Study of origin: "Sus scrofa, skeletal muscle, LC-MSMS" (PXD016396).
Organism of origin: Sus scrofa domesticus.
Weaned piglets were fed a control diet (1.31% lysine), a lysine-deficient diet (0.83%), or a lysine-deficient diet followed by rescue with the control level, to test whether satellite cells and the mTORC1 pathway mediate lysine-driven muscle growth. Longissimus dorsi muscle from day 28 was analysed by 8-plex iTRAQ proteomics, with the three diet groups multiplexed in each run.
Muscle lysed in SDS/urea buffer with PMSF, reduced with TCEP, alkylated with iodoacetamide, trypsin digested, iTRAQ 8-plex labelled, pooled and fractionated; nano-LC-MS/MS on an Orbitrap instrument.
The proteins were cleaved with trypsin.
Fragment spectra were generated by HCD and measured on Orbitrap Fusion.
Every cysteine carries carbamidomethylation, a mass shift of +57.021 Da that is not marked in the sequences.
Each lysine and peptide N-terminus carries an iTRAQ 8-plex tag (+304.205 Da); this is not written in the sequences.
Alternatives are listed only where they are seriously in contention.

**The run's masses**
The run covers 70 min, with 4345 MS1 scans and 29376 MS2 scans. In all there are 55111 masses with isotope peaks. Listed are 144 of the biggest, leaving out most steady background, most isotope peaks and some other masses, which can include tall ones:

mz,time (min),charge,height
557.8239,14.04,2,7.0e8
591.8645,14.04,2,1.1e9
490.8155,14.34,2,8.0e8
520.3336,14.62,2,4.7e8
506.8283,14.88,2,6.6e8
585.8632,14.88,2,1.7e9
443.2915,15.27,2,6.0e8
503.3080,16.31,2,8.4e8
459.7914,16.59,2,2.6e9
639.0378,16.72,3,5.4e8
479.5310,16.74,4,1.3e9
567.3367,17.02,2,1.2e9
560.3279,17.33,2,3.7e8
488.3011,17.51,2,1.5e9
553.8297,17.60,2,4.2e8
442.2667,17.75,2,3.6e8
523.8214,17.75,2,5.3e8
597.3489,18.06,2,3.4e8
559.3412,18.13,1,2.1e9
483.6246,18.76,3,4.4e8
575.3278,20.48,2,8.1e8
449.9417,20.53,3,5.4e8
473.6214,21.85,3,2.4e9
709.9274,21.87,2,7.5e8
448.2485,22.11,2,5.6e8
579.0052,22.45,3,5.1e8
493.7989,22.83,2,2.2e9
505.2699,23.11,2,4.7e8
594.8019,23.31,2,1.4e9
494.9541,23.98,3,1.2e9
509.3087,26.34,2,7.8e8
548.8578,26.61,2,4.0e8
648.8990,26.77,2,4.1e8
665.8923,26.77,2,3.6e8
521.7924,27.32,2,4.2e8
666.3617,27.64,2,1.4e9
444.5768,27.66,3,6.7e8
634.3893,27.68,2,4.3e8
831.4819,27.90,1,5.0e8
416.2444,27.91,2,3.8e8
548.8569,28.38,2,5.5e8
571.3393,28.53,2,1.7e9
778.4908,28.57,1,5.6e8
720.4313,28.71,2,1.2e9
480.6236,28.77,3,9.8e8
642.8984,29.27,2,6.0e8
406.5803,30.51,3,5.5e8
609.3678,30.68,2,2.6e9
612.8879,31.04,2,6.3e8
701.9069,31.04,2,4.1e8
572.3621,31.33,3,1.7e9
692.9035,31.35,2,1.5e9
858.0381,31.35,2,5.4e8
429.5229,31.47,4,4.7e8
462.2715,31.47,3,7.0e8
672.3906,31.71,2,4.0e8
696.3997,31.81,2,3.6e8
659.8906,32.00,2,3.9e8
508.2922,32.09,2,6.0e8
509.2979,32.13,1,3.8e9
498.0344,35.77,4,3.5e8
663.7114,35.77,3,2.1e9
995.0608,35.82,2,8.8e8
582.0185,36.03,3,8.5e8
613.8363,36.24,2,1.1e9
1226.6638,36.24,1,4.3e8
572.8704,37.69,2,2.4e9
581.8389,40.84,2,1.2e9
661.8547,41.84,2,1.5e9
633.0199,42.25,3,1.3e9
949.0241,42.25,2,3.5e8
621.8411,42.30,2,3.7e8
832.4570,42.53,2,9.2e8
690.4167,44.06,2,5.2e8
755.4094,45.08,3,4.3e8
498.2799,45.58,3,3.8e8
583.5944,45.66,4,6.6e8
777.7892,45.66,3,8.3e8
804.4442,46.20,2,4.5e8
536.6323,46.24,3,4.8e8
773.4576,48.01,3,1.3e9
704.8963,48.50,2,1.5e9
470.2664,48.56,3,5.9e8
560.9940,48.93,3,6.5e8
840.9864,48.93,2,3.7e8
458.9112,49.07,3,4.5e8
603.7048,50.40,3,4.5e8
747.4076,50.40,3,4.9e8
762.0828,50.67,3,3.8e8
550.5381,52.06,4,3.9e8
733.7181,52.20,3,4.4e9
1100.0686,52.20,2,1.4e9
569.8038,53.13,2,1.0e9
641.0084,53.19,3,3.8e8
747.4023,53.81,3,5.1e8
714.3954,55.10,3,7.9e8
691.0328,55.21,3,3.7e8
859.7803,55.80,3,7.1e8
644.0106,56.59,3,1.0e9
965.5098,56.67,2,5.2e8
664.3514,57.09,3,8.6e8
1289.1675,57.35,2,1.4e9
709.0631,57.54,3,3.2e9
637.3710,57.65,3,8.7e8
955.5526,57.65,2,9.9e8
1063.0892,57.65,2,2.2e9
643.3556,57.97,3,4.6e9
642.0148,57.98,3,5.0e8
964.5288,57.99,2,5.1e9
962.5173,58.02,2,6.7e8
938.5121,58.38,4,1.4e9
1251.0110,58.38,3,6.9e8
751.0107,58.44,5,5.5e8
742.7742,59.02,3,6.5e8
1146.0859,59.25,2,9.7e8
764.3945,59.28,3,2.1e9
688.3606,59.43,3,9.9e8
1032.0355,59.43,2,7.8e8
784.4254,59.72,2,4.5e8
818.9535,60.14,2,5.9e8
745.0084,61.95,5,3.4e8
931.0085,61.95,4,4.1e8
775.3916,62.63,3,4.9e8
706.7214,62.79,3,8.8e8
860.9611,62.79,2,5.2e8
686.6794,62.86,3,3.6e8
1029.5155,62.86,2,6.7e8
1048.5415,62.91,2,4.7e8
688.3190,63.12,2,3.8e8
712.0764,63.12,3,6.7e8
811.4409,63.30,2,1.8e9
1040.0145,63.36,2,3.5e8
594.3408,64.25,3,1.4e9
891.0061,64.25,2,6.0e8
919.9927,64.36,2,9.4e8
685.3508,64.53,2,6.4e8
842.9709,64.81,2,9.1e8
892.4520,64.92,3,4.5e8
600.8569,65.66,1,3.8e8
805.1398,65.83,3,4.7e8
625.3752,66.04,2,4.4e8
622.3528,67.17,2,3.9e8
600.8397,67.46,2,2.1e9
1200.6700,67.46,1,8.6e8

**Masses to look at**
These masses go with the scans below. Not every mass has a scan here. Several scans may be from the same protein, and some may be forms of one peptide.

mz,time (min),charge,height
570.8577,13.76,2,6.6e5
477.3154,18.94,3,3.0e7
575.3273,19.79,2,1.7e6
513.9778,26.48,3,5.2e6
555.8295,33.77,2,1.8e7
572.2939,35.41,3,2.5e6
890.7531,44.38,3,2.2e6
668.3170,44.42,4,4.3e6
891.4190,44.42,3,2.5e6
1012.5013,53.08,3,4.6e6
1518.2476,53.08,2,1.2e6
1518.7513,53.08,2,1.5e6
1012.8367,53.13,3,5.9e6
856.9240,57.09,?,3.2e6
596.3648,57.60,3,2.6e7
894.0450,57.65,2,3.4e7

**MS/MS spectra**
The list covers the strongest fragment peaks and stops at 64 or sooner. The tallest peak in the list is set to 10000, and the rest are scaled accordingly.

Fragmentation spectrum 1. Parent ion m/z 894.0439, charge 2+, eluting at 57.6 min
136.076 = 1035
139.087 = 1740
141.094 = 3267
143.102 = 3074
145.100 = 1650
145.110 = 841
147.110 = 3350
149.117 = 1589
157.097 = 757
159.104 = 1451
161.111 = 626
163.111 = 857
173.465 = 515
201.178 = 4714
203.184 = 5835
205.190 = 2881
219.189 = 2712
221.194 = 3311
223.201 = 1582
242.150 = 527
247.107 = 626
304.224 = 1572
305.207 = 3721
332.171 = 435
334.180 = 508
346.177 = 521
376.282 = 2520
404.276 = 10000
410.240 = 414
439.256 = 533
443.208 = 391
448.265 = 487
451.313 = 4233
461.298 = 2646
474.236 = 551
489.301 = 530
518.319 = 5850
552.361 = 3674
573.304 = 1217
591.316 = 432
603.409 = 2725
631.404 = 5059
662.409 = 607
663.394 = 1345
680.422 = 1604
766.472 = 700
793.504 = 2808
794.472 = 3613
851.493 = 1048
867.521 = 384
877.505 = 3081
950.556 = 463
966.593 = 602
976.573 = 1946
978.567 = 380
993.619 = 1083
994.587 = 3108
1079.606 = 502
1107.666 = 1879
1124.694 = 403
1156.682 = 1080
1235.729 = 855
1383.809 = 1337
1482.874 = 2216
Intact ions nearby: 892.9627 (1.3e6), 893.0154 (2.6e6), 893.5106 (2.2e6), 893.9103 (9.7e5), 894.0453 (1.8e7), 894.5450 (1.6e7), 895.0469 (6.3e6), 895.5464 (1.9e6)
Best hit: VGGIYTVLQTK [firm]
Source protein: Glycogen [starch] synthase (A0A8D0UKD8)
Marked peaks: y1 +K = 451.313, y2 +T = 552.361, y3 +Q = 680.422, y4 +L = 793.504, y6 +TV = 993.619, y7 +Y = 1156.682, y10 +GGI = 1383.809, b1 +V = 404.276, b2 +G = 461.298, b3 +G = 518.319, b4 +I = 631.404, b5 +Y = 794.472, b7 +TV = 994.587, b8 +L = 1107.666, b9 +Q = 1235.729, y3-H2O = 662.409, y3-NH3 = 663.394, b6-H2O = 877.505, b7-H2O = 976.573, a1 = 376.282, a4 = 603.409, a5 = 766.472, a7 = 966.593, internal LQ = 242.150, immonium Y = 136.076

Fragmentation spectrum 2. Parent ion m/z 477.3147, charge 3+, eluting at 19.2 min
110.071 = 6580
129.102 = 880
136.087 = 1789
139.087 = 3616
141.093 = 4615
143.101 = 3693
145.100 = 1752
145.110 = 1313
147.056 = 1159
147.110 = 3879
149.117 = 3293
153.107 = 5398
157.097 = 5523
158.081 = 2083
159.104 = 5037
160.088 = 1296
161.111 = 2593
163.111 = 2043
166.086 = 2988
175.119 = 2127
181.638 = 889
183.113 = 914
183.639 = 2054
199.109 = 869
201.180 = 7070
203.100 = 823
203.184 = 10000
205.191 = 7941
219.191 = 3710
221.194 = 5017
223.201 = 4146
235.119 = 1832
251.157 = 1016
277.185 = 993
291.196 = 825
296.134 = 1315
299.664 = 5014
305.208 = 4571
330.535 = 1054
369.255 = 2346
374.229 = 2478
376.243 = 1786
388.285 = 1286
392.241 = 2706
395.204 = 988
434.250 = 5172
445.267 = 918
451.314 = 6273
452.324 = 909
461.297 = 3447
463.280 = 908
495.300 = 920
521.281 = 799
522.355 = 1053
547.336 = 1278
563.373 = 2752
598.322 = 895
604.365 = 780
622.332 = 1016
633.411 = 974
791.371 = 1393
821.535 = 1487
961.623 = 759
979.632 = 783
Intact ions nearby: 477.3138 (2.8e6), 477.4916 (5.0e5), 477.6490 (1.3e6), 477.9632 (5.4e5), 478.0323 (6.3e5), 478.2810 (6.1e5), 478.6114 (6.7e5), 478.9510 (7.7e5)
Best hit: no peptide assigned

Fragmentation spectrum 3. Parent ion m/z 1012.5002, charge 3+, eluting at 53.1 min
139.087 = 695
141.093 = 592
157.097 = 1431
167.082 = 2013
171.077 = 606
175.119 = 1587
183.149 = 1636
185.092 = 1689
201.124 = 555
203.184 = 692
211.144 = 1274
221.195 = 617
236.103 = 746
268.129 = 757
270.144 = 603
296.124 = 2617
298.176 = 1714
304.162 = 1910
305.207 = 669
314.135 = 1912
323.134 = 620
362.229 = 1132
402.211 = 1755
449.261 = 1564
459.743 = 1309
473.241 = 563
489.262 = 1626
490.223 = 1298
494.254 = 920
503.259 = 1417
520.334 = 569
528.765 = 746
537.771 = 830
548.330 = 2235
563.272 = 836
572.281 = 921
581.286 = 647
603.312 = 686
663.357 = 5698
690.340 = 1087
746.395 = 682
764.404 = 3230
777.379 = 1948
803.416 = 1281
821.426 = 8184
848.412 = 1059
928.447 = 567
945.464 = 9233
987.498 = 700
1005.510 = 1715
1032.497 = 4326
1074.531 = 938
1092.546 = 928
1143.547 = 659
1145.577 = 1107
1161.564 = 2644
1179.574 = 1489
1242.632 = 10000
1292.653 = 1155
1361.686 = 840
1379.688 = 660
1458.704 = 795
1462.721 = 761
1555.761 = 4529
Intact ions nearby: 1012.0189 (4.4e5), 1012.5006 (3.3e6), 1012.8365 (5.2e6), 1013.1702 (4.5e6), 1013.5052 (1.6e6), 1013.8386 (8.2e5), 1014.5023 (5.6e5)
Best hit: GSVDTGPSSSLSTPSEPLSPASSLGEER [firm]
Source protein: Glycogen [starch] synthase (A0A8D0UKD8)
Marked peaks: y1 +R = 175.119, y2 +E = 304.162, y4 +GE = 490.223, y5 +L = 603.312, y6 +S = 690.340, y7 +S = 777.379, y8 +A = 848.412, y9 +P = 945.464, y9^2 = 473.241, y10 +S = 1032.497, y11 +L = 1145.577, y12 +P = 1242.632, y14 +SE = 1458.704, y15 +P = 1555.761, b1 +G = 362.229, b2 +S = 449.261, b3 +V = 548.330, b4 +D = 663.357, b5 +T = 764.404, b6 +G = 821.426, b8 +PS = 1005.510, b9 +S = 1092.546, b10 +S = 1179.574, b11 +L = 1292.653, b12 +S = 1379.688, y9-NH3 = 928.447, b5-H2O = 746.395, b6-H2O = 803.416, b8-H2O = 987.498, b9-H2O = 1074.531, b10-H2O = 1161.564, b12-H2O = 1361.686, b13-H2O = 1462.721, a3 = 520.334, internal PS-CO = 157.097, internal PS-H2O = 167.082, internal PL-CO = 183.149, internal PS = 185.092, internal SL = 201.124, internal PL = 211.144, internal PSE-H2O = 296.124, internal PLS = 298.176, internal PSE = 314.135

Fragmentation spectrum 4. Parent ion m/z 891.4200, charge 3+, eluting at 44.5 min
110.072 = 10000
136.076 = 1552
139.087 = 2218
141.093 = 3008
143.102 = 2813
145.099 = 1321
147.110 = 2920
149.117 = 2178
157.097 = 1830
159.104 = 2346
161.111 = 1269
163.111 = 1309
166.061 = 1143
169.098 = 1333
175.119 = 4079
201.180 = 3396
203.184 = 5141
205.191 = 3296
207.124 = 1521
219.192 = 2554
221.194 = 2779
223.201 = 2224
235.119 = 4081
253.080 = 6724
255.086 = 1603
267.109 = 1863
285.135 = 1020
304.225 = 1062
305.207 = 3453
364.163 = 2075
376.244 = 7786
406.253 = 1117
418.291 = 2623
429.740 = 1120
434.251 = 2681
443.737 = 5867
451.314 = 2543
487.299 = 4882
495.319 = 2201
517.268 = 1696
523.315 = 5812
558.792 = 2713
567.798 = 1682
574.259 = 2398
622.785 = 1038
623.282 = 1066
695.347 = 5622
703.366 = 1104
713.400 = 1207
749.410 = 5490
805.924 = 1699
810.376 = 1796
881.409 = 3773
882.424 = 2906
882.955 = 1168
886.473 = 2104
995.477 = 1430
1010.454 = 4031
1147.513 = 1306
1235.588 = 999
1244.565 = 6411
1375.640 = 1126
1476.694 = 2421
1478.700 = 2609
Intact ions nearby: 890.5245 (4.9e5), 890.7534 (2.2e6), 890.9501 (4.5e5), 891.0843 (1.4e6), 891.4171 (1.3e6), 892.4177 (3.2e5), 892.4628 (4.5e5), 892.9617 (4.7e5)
Best hit: AFPEHFTYEPHEADATQGYR via the M+2 peak [firm]
Source protein: Glycogen [starch] synthase (A0A8D0UKD8)
Marked peaks: y1 +R = 175.119, y6 = 695.347, y7 +D = 810.376, y8 +A = 881.409, y9 +E = 1010.454, y10 +H = 1147.513, y10^2 = 574.259, y11 +P = 1244.565, y11^2 = 622.785, b1 +A = 376.244, b2 +F = 523.315, b4 +PE = 749.410, b5 +H = 886.473, b5^2 = 443.737, b6^2 +F = 517.268, b7^2 +T = 567.798, b7-H2O^2 = 558.792, a2 = 495.319, internal PH-CO = 207.124, internal PH = 235.119, internal EH = 267.109, internal HF = 285.135, internal PEH = 364.163, immonium H = 110.072, immonium Y = 136.076, y11^2 isotope = 623.282

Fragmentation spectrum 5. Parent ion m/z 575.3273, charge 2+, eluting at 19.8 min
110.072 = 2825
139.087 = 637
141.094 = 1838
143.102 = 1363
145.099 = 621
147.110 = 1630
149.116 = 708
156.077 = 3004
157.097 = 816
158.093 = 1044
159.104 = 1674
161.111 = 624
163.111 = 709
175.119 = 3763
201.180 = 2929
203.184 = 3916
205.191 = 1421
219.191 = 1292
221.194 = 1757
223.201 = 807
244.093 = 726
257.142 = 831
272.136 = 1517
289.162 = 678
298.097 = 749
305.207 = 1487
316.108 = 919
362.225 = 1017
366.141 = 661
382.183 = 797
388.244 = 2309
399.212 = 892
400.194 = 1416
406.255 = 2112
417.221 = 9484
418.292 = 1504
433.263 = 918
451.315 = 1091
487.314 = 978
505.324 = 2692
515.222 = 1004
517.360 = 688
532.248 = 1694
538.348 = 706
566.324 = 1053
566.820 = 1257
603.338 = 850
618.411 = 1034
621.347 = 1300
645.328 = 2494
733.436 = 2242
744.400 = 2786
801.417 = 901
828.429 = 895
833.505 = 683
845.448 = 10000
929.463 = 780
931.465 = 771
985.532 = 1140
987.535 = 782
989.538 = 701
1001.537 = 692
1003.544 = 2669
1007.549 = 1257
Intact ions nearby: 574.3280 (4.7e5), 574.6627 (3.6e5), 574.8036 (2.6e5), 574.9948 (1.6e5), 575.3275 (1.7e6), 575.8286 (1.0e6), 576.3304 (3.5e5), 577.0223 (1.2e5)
Best hit: LSLDQNR [firm]
Source protein: X-ray radiation resistance-associated protein 1 (XRRA1, A0A8D0QQ96)
Marked peaks: y1 +R = 175.119, y2 +N = 289.162, y3 +Q = 417.221, y4 +D = 532.248, y5 +L = 645.328, b1 +L = 418.292, b2 +S = 505.324, b3 +L = 618.411, b4 +D = 733.436, y1-NH3 = 158.093, y2-NH3 = 272.136, y3-H2O = 399.212, y3-NH3 = 400.194, y4-NH3 = 515.222, b2-H2O = 487.314, precursor-H2O^2 = 566.324, precursor-NH3^2 = 566.820

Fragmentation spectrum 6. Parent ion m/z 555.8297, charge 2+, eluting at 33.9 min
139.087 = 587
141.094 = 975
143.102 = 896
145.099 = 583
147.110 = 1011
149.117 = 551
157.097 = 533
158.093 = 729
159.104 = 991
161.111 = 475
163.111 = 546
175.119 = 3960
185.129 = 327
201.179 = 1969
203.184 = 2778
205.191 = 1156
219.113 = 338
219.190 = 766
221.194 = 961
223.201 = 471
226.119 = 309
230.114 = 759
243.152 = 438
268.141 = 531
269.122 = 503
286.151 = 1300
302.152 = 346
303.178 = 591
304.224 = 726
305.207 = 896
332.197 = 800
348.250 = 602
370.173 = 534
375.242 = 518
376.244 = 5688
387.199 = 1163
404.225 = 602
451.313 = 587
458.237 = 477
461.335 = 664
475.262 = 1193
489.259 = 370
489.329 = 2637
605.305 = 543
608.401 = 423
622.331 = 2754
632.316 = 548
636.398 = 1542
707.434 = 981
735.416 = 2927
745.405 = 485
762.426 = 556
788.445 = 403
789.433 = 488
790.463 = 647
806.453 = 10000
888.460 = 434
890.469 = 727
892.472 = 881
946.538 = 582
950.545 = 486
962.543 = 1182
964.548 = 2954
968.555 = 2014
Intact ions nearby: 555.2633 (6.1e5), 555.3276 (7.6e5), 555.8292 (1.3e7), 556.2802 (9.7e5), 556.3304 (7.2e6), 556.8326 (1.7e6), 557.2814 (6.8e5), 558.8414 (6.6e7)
Best hit: AIFATQR [firm]
Source protein: Glycogen [starch] synthase (A0A8D0UKD8)
Marked peaks: y1 +R = 175.119, y2 +Q = 303.178, y3 +T = 404.225, y4 +A = 475.262, y5 +F = 622.331, y6 +I = 735.416, b1 +A = 376.244, b2 +I = 489.329, b3 +F = 636.398, b4 +A = 707.434, y1-NH3 = 158.093, y2-NH3 = 286.151, y3-NH3 = 387.199, y4-NH3 = 458.237, y5-NH3 = 605.305, a1 = 348.250, a2 = 461.335, a3 = 608.401, internal IFA = 332.197

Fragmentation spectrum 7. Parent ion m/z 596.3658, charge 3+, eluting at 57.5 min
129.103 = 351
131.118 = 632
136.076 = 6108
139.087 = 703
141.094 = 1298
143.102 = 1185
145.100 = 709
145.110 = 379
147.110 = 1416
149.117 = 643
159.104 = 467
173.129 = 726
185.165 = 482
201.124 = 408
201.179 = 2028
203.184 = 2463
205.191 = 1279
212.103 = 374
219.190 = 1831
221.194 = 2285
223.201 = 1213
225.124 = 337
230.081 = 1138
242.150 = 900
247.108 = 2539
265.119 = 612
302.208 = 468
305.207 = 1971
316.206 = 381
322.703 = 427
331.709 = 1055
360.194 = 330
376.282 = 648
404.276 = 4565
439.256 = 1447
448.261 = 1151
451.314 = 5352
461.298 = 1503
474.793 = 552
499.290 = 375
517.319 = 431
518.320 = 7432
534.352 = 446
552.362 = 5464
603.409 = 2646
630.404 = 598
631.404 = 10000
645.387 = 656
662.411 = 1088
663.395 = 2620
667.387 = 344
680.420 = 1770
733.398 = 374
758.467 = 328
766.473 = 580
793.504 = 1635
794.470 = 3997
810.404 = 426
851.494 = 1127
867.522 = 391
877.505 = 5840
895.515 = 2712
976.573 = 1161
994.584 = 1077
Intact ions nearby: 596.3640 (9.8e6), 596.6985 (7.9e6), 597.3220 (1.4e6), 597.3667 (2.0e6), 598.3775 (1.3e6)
Same neutral mass as scan 1, in a different charge state and at about the same time. The peaks in common include that scan's b3, b4, b5, b7, y1, y2, y3 and y4.
Best hit: VGGIYTVLQTK [firm]
Source protein: Glycogen [starch] synthase (A0A8D0UKD8)
Marked peaks: y1 +K = 451.314, y2 +T = 552.362, y3 +Q = 680.420, y4 +L = 793.504, b1 +V = 404.276, b2 +G = 461.298, b3 +G = 518.320, b4 +I = 631.404, b5 +Y = 794.470, b6 +T = 895.515, b7 +V = 994.584, y2-H2O = 534.352, y3-H2O = 662.411, y3-NH3 = 663.395, y3-H2O^2 = 331.709, b6-H2O = 877.505, b7-H2O = 976.573, a1 = 376.282, a4 = 603.409, a5 = 766.473, a6 = 867.522, internal TV-CO = 173.129, internal TV = 201.124, internal LQ = 242.150, internal YT-H2O = 247.108, internal YT = 265.119, immonium Y = 136.076

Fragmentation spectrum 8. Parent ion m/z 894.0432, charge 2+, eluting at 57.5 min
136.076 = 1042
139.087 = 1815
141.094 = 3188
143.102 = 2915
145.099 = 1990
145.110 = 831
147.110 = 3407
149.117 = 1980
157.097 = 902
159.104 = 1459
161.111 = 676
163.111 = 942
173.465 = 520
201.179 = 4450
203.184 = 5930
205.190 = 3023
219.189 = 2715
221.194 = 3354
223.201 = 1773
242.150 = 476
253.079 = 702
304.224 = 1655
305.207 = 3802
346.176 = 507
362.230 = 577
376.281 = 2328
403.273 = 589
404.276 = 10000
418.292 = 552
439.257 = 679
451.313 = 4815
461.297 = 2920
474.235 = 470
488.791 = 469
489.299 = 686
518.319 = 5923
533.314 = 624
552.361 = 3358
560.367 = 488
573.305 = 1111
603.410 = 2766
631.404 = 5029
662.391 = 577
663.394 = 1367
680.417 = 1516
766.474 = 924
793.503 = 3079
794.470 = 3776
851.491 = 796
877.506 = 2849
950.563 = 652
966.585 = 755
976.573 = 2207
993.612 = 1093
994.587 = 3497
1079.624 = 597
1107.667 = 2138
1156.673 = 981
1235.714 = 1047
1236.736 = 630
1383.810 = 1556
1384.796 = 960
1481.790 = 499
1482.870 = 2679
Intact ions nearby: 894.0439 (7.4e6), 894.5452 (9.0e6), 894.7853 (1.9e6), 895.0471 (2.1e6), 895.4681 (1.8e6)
Same precursor as scan 1 and at about the same time. Recurring here: that scan's b9, y1, y2, y3, y4, y6, y7 and y10.
Best hit: VGGIYTVLQTK [firm]
Source protein: Glycogen [starch] synthase (A0A8D0UKD8)
Marked peaks: y1 +K = 451.313, y2 +T = 552.361, y3 +Q = 680.417, y4 +L = 793.503, y6 +TV = 993.612, y7 +Y = 1156.673, y10 +GGI = 1383.810, b1 +V = 404.276, b2 +G = 461.297, b3 +G = 518.319, b4 +I = 631.404, b5 +Y = 794.470, b7 +TV = 994.587, b8 +L = 1107.667, b9 +Q = 1235.714, y3-NH3 = 663.394, y6-NH3^2 = 488.791, b6-H2O = 877.506, b7-H2O = 976.573, a1 = 376.281, a4 = 603.410, a5 = 766.474, a7 = 966.585, internal LQ = 242.150, immonium Y = 136.076

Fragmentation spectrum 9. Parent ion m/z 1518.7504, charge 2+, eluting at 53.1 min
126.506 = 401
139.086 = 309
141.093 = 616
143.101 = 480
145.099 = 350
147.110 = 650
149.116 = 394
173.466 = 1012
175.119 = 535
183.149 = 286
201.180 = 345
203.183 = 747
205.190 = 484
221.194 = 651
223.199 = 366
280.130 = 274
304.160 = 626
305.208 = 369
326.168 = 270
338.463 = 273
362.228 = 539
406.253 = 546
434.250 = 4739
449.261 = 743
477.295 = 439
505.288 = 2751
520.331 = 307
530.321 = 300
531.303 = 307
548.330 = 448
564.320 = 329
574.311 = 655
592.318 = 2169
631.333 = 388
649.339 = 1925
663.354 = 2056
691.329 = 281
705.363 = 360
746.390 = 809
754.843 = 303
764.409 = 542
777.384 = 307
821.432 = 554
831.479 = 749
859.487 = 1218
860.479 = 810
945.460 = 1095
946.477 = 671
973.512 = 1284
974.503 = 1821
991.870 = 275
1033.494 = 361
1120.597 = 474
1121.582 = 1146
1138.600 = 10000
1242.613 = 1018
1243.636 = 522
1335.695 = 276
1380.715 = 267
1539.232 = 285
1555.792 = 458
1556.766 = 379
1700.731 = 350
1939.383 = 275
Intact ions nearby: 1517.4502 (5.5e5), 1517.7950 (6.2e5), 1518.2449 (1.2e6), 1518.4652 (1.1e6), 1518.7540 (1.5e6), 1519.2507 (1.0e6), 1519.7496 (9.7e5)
Best hit: GSVDTGPSSSLSTPSEPLSPASSLGEER via the M+1 peak [good]
Source protein: Glycogen [starch] synthase (A0A8D0UKD8)
Marked peaks: y1 +R = 175.119, y2 +E = 304.160, y7 = 777.384, y9 +PA = 945.460, y12 +PLS = 1242.613, b1 +G = 362.228, b2 +S = 449.261, b3 +V = 548.330, b4 +D = 663.354, b5 +T = 764.409, b6 +G = 821.432, b3-H2O = 530.321, b5-H2O = 746.390, a3 = 520.331

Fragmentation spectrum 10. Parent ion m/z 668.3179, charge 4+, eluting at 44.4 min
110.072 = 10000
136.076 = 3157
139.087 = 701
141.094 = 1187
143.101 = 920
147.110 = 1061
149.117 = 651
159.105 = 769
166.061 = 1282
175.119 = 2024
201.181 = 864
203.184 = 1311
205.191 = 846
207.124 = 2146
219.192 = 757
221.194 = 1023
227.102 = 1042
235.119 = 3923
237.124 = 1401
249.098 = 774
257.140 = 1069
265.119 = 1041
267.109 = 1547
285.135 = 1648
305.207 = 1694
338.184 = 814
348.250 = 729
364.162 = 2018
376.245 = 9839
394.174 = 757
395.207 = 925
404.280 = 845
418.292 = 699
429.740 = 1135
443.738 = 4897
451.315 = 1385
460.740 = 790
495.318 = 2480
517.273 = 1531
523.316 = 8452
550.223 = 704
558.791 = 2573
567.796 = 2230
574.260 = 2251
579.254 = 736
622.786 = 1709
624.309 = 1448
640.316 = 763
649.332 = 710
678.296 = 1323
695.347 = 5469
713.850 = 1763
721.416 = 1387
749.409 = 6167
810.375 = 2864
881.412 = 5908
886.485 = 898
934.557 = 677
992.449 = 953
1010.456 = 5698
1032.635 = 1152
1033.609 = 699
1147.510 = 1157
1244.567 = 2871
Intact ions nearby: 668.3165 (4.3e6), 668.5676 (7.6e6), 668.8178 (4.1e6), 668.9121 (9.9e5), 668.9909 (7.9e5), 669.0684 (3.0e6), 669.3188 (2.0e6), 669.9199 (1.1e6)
Best hit: AFPEHFTYEPHEADATQGYR [firm]
Source protein: Glycogen [starch] synthase (A0A8D0UKD8)
Marked peaks: y1 +R = 175.119, y2 +Y = 338.184, y3 +G = 395.207, y5 +TQ = 624.309, y6 +A = 695.347, y7 +D = 810.375, y8 +A = 881.412, y9 +E = 1010.456, y10 +H = 1147.510, y10^2 = 574.260, y11 +P = 1244.567, y11^2 = 622.786, b1 +A = 376.245, b2 +F = 523.316, b4 +PE = 749.409, b5 +H = 886.485, b5^2 = 443.738, b6^2 +F = 517.273, b7^2 +T = 567.796, b8^2 +Y = 649.332, b9^2 +E = 713.850, y9-H2O = 992.449, y12-H2O^2 = 678.296, b7-H2O^2 = 558.791, b8-H2O^2 = 640.316, a1 = 348.250, a2 = 495.318, a4 = 721.416, internal PH-CO = 207.124, internal PE = 227.102, internal PH = 235.119, internal TY-CO = 237.124, internal EH-H2O = 249.098, internal HF-CO = 257.140, internal TY = 265.119, internal EH = 267.109, internal HF = 285.135, internal PEH = 364.162, internal PHEAD = 550.223, immonium H = 110.072, immonium Y = 136.076

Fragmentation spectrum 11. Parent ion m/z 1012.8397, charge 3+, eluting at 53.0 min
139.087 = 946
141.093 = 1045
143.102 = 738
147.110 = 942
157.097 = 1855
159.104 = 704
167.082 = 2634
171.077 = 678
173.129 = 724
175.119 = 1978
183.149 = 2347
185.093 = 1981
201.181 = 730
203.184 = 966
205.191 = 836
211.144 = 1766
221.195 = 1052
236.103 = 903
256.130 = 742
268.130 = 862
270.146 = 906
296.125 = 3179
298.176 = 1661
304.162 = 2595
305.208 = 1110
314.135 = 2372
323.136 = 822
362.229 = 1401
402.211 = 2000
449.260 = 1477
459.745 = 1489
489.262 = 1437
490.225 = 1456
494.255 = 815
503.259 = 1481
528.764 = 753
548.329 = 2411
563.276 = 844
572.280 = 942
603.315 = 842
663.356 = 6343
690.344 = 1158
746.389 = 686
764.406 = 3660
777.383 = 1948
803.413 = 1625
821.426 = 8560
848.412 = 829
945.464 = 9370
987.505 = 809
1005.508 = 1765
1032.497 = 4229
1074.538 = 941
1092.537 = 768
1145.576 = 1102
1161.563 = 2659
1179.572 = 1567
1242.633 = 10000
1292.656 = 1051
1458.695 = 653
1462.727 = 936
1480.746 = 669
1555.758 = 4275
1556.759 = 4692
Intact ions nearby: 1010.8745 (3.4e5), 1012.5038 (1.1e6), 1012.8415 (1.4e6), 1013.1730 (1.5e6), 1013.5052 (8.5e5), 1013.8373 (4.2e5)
Best hit: GSVDTGPSSSLSTPSEPLSPASSLGEER via the M+1 peak [firm]
Source protein: Glycogen [starch] synthase (A0A8D0UKD8)
Marked peaks: y1 +R = 175.119, y2 +E = 304.162, y4 +GE = 490.225, y5 +L = 603.315, y6 +S = 690.344, y7 +S = 777.383, y8 +A = 848.412, y9 +P = 945.464, y10 +S = 1032.497, y11 +L = 1145.576, y12 +P = 1242.633, y14 +SE = 1458.695, y15 +P = 1555.758, b1 +G = 362.229, b2 +S = 449.260, b3 +V = 548.329, b4 +D = 663.356, b5 +T = 764.406, b6 +G = 821.426, b8 +PS = 1005.508, b9 +S = 1092.537, b10 +S = 1179.572, b11 +L = 1292.656, b13 +ST = 1480.746, b5-H2O = 746.389, b6-H2O = 803.413, b8-H2O = 987.505, b9-H2O = 1074.538, b10-H2O = 1161.563, b13-H2O = 1462.727, internal PS-CO = 157.097, internal PS-H2O = 167.082, internal PL-CO = 183.149, internal PS = 185.093, internal PL = 211.144, internal TGP = 256.130, internal PSE-H2O = 296.125, internal PLS = 298.176, internal PSE = 314.135, y15 isotope = 1556.759

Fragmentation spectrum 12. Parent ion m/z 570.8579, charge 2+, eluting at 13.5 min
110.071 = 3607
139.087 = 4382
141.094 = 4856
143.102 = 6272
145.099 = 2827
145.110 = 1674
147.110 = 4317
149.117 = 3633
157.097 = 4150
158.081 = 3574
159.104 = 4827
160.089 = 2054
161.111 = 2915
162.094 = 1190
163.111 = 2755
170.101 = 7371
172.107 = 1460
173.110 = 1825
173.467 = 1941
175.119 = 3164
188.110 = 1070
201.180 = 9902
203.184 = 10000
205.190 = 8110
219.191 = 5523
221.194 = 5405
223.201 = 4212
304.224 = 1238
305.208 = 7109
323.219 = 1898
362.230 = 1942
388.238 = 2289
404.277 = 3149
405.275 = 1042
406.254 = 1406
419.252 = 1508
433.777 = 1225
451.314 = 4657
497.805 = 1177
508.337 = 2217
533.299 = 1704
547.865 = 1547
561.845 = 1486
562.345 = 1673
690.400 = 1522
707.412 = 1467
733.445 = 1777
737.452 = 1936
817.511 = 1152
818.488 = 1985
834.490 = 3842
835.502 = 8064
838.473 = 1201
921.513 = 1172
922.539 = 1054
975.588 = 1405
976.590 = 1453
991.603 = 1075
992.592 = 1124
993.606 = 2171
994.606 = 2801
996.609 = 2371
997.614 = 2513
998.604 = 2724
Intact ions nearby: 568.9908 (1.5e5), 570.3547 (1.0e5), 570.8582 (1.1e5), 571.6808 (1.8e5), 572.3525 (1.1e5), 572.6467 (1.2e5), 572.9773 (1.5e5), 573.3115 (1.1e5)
Best hit: unknown

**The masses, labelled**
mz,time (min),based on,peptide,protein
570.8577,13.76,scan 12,not assigned,-
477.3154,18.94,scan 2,not assigned,-
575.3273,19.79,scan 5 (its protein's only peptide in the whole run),LSLDQNR,XRRA1 (rests on one peptide)
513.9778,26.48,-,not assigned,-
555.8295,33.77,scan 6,AIFATQR,Glycogen [starch] synthase (A0A8D0UKD8)
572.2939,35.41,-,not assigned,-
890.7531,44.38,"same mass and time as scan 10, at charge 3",AFPEHFTYEPHEADATQGYR,Glycogen [starch] synthase (A0A8D0UKD8)
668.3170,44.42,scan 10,AFPEHFTYEPHEADATQGYR,Glycogen [starch] synthase (A0A8D0UKD8)
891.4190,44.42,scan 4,AFPEHFTYEPHEADATQGYR via the M+2 peak,Glycogen [starch] synthase (A0A8D0UKD8)
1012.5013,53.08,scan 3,GSVDTGPSSSLSTPSEPLSPASSLGEER,Glycogen [starch] synthase (A0A8D0UKD8)
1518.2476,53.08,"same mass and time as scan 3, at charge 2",GSVDTGPSSSLSTPSEPLSPASSLGEER,Glycogen [starch] synthase (A0A8D0UKD8)
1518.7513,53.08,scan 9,GSVDTGPSSSLSTPSEPLSPASSLGEER via the M+1 peak,Glycogen [starch] synthase (A0A8D0UKD8)
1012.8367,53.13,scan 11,GSVDTGPSSSLSTPSEPLSPASSLGEER via the M+1 peak,Glycogen [starch] synthase (A0A8D0UKD8)
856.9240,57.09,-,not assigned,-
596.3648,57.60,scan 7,VGGIYTVLQTK,Glycogen [starch] synthase (A0A8D0UKD8)
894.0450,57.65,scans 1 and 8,VGGIYTVLQTK,Glycogen [starch] synthase (A0A8D0UKD8)

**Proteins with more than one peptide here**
- Scans 1, 3, 4, 6, 7, 8, 9, 10 and 11: 4 peptides of Glycogen [starch] synthase (A0A8D0UKD8). These scans cover residues 40-50, 438-444, 623-642 and 716-743 of its 744 residues.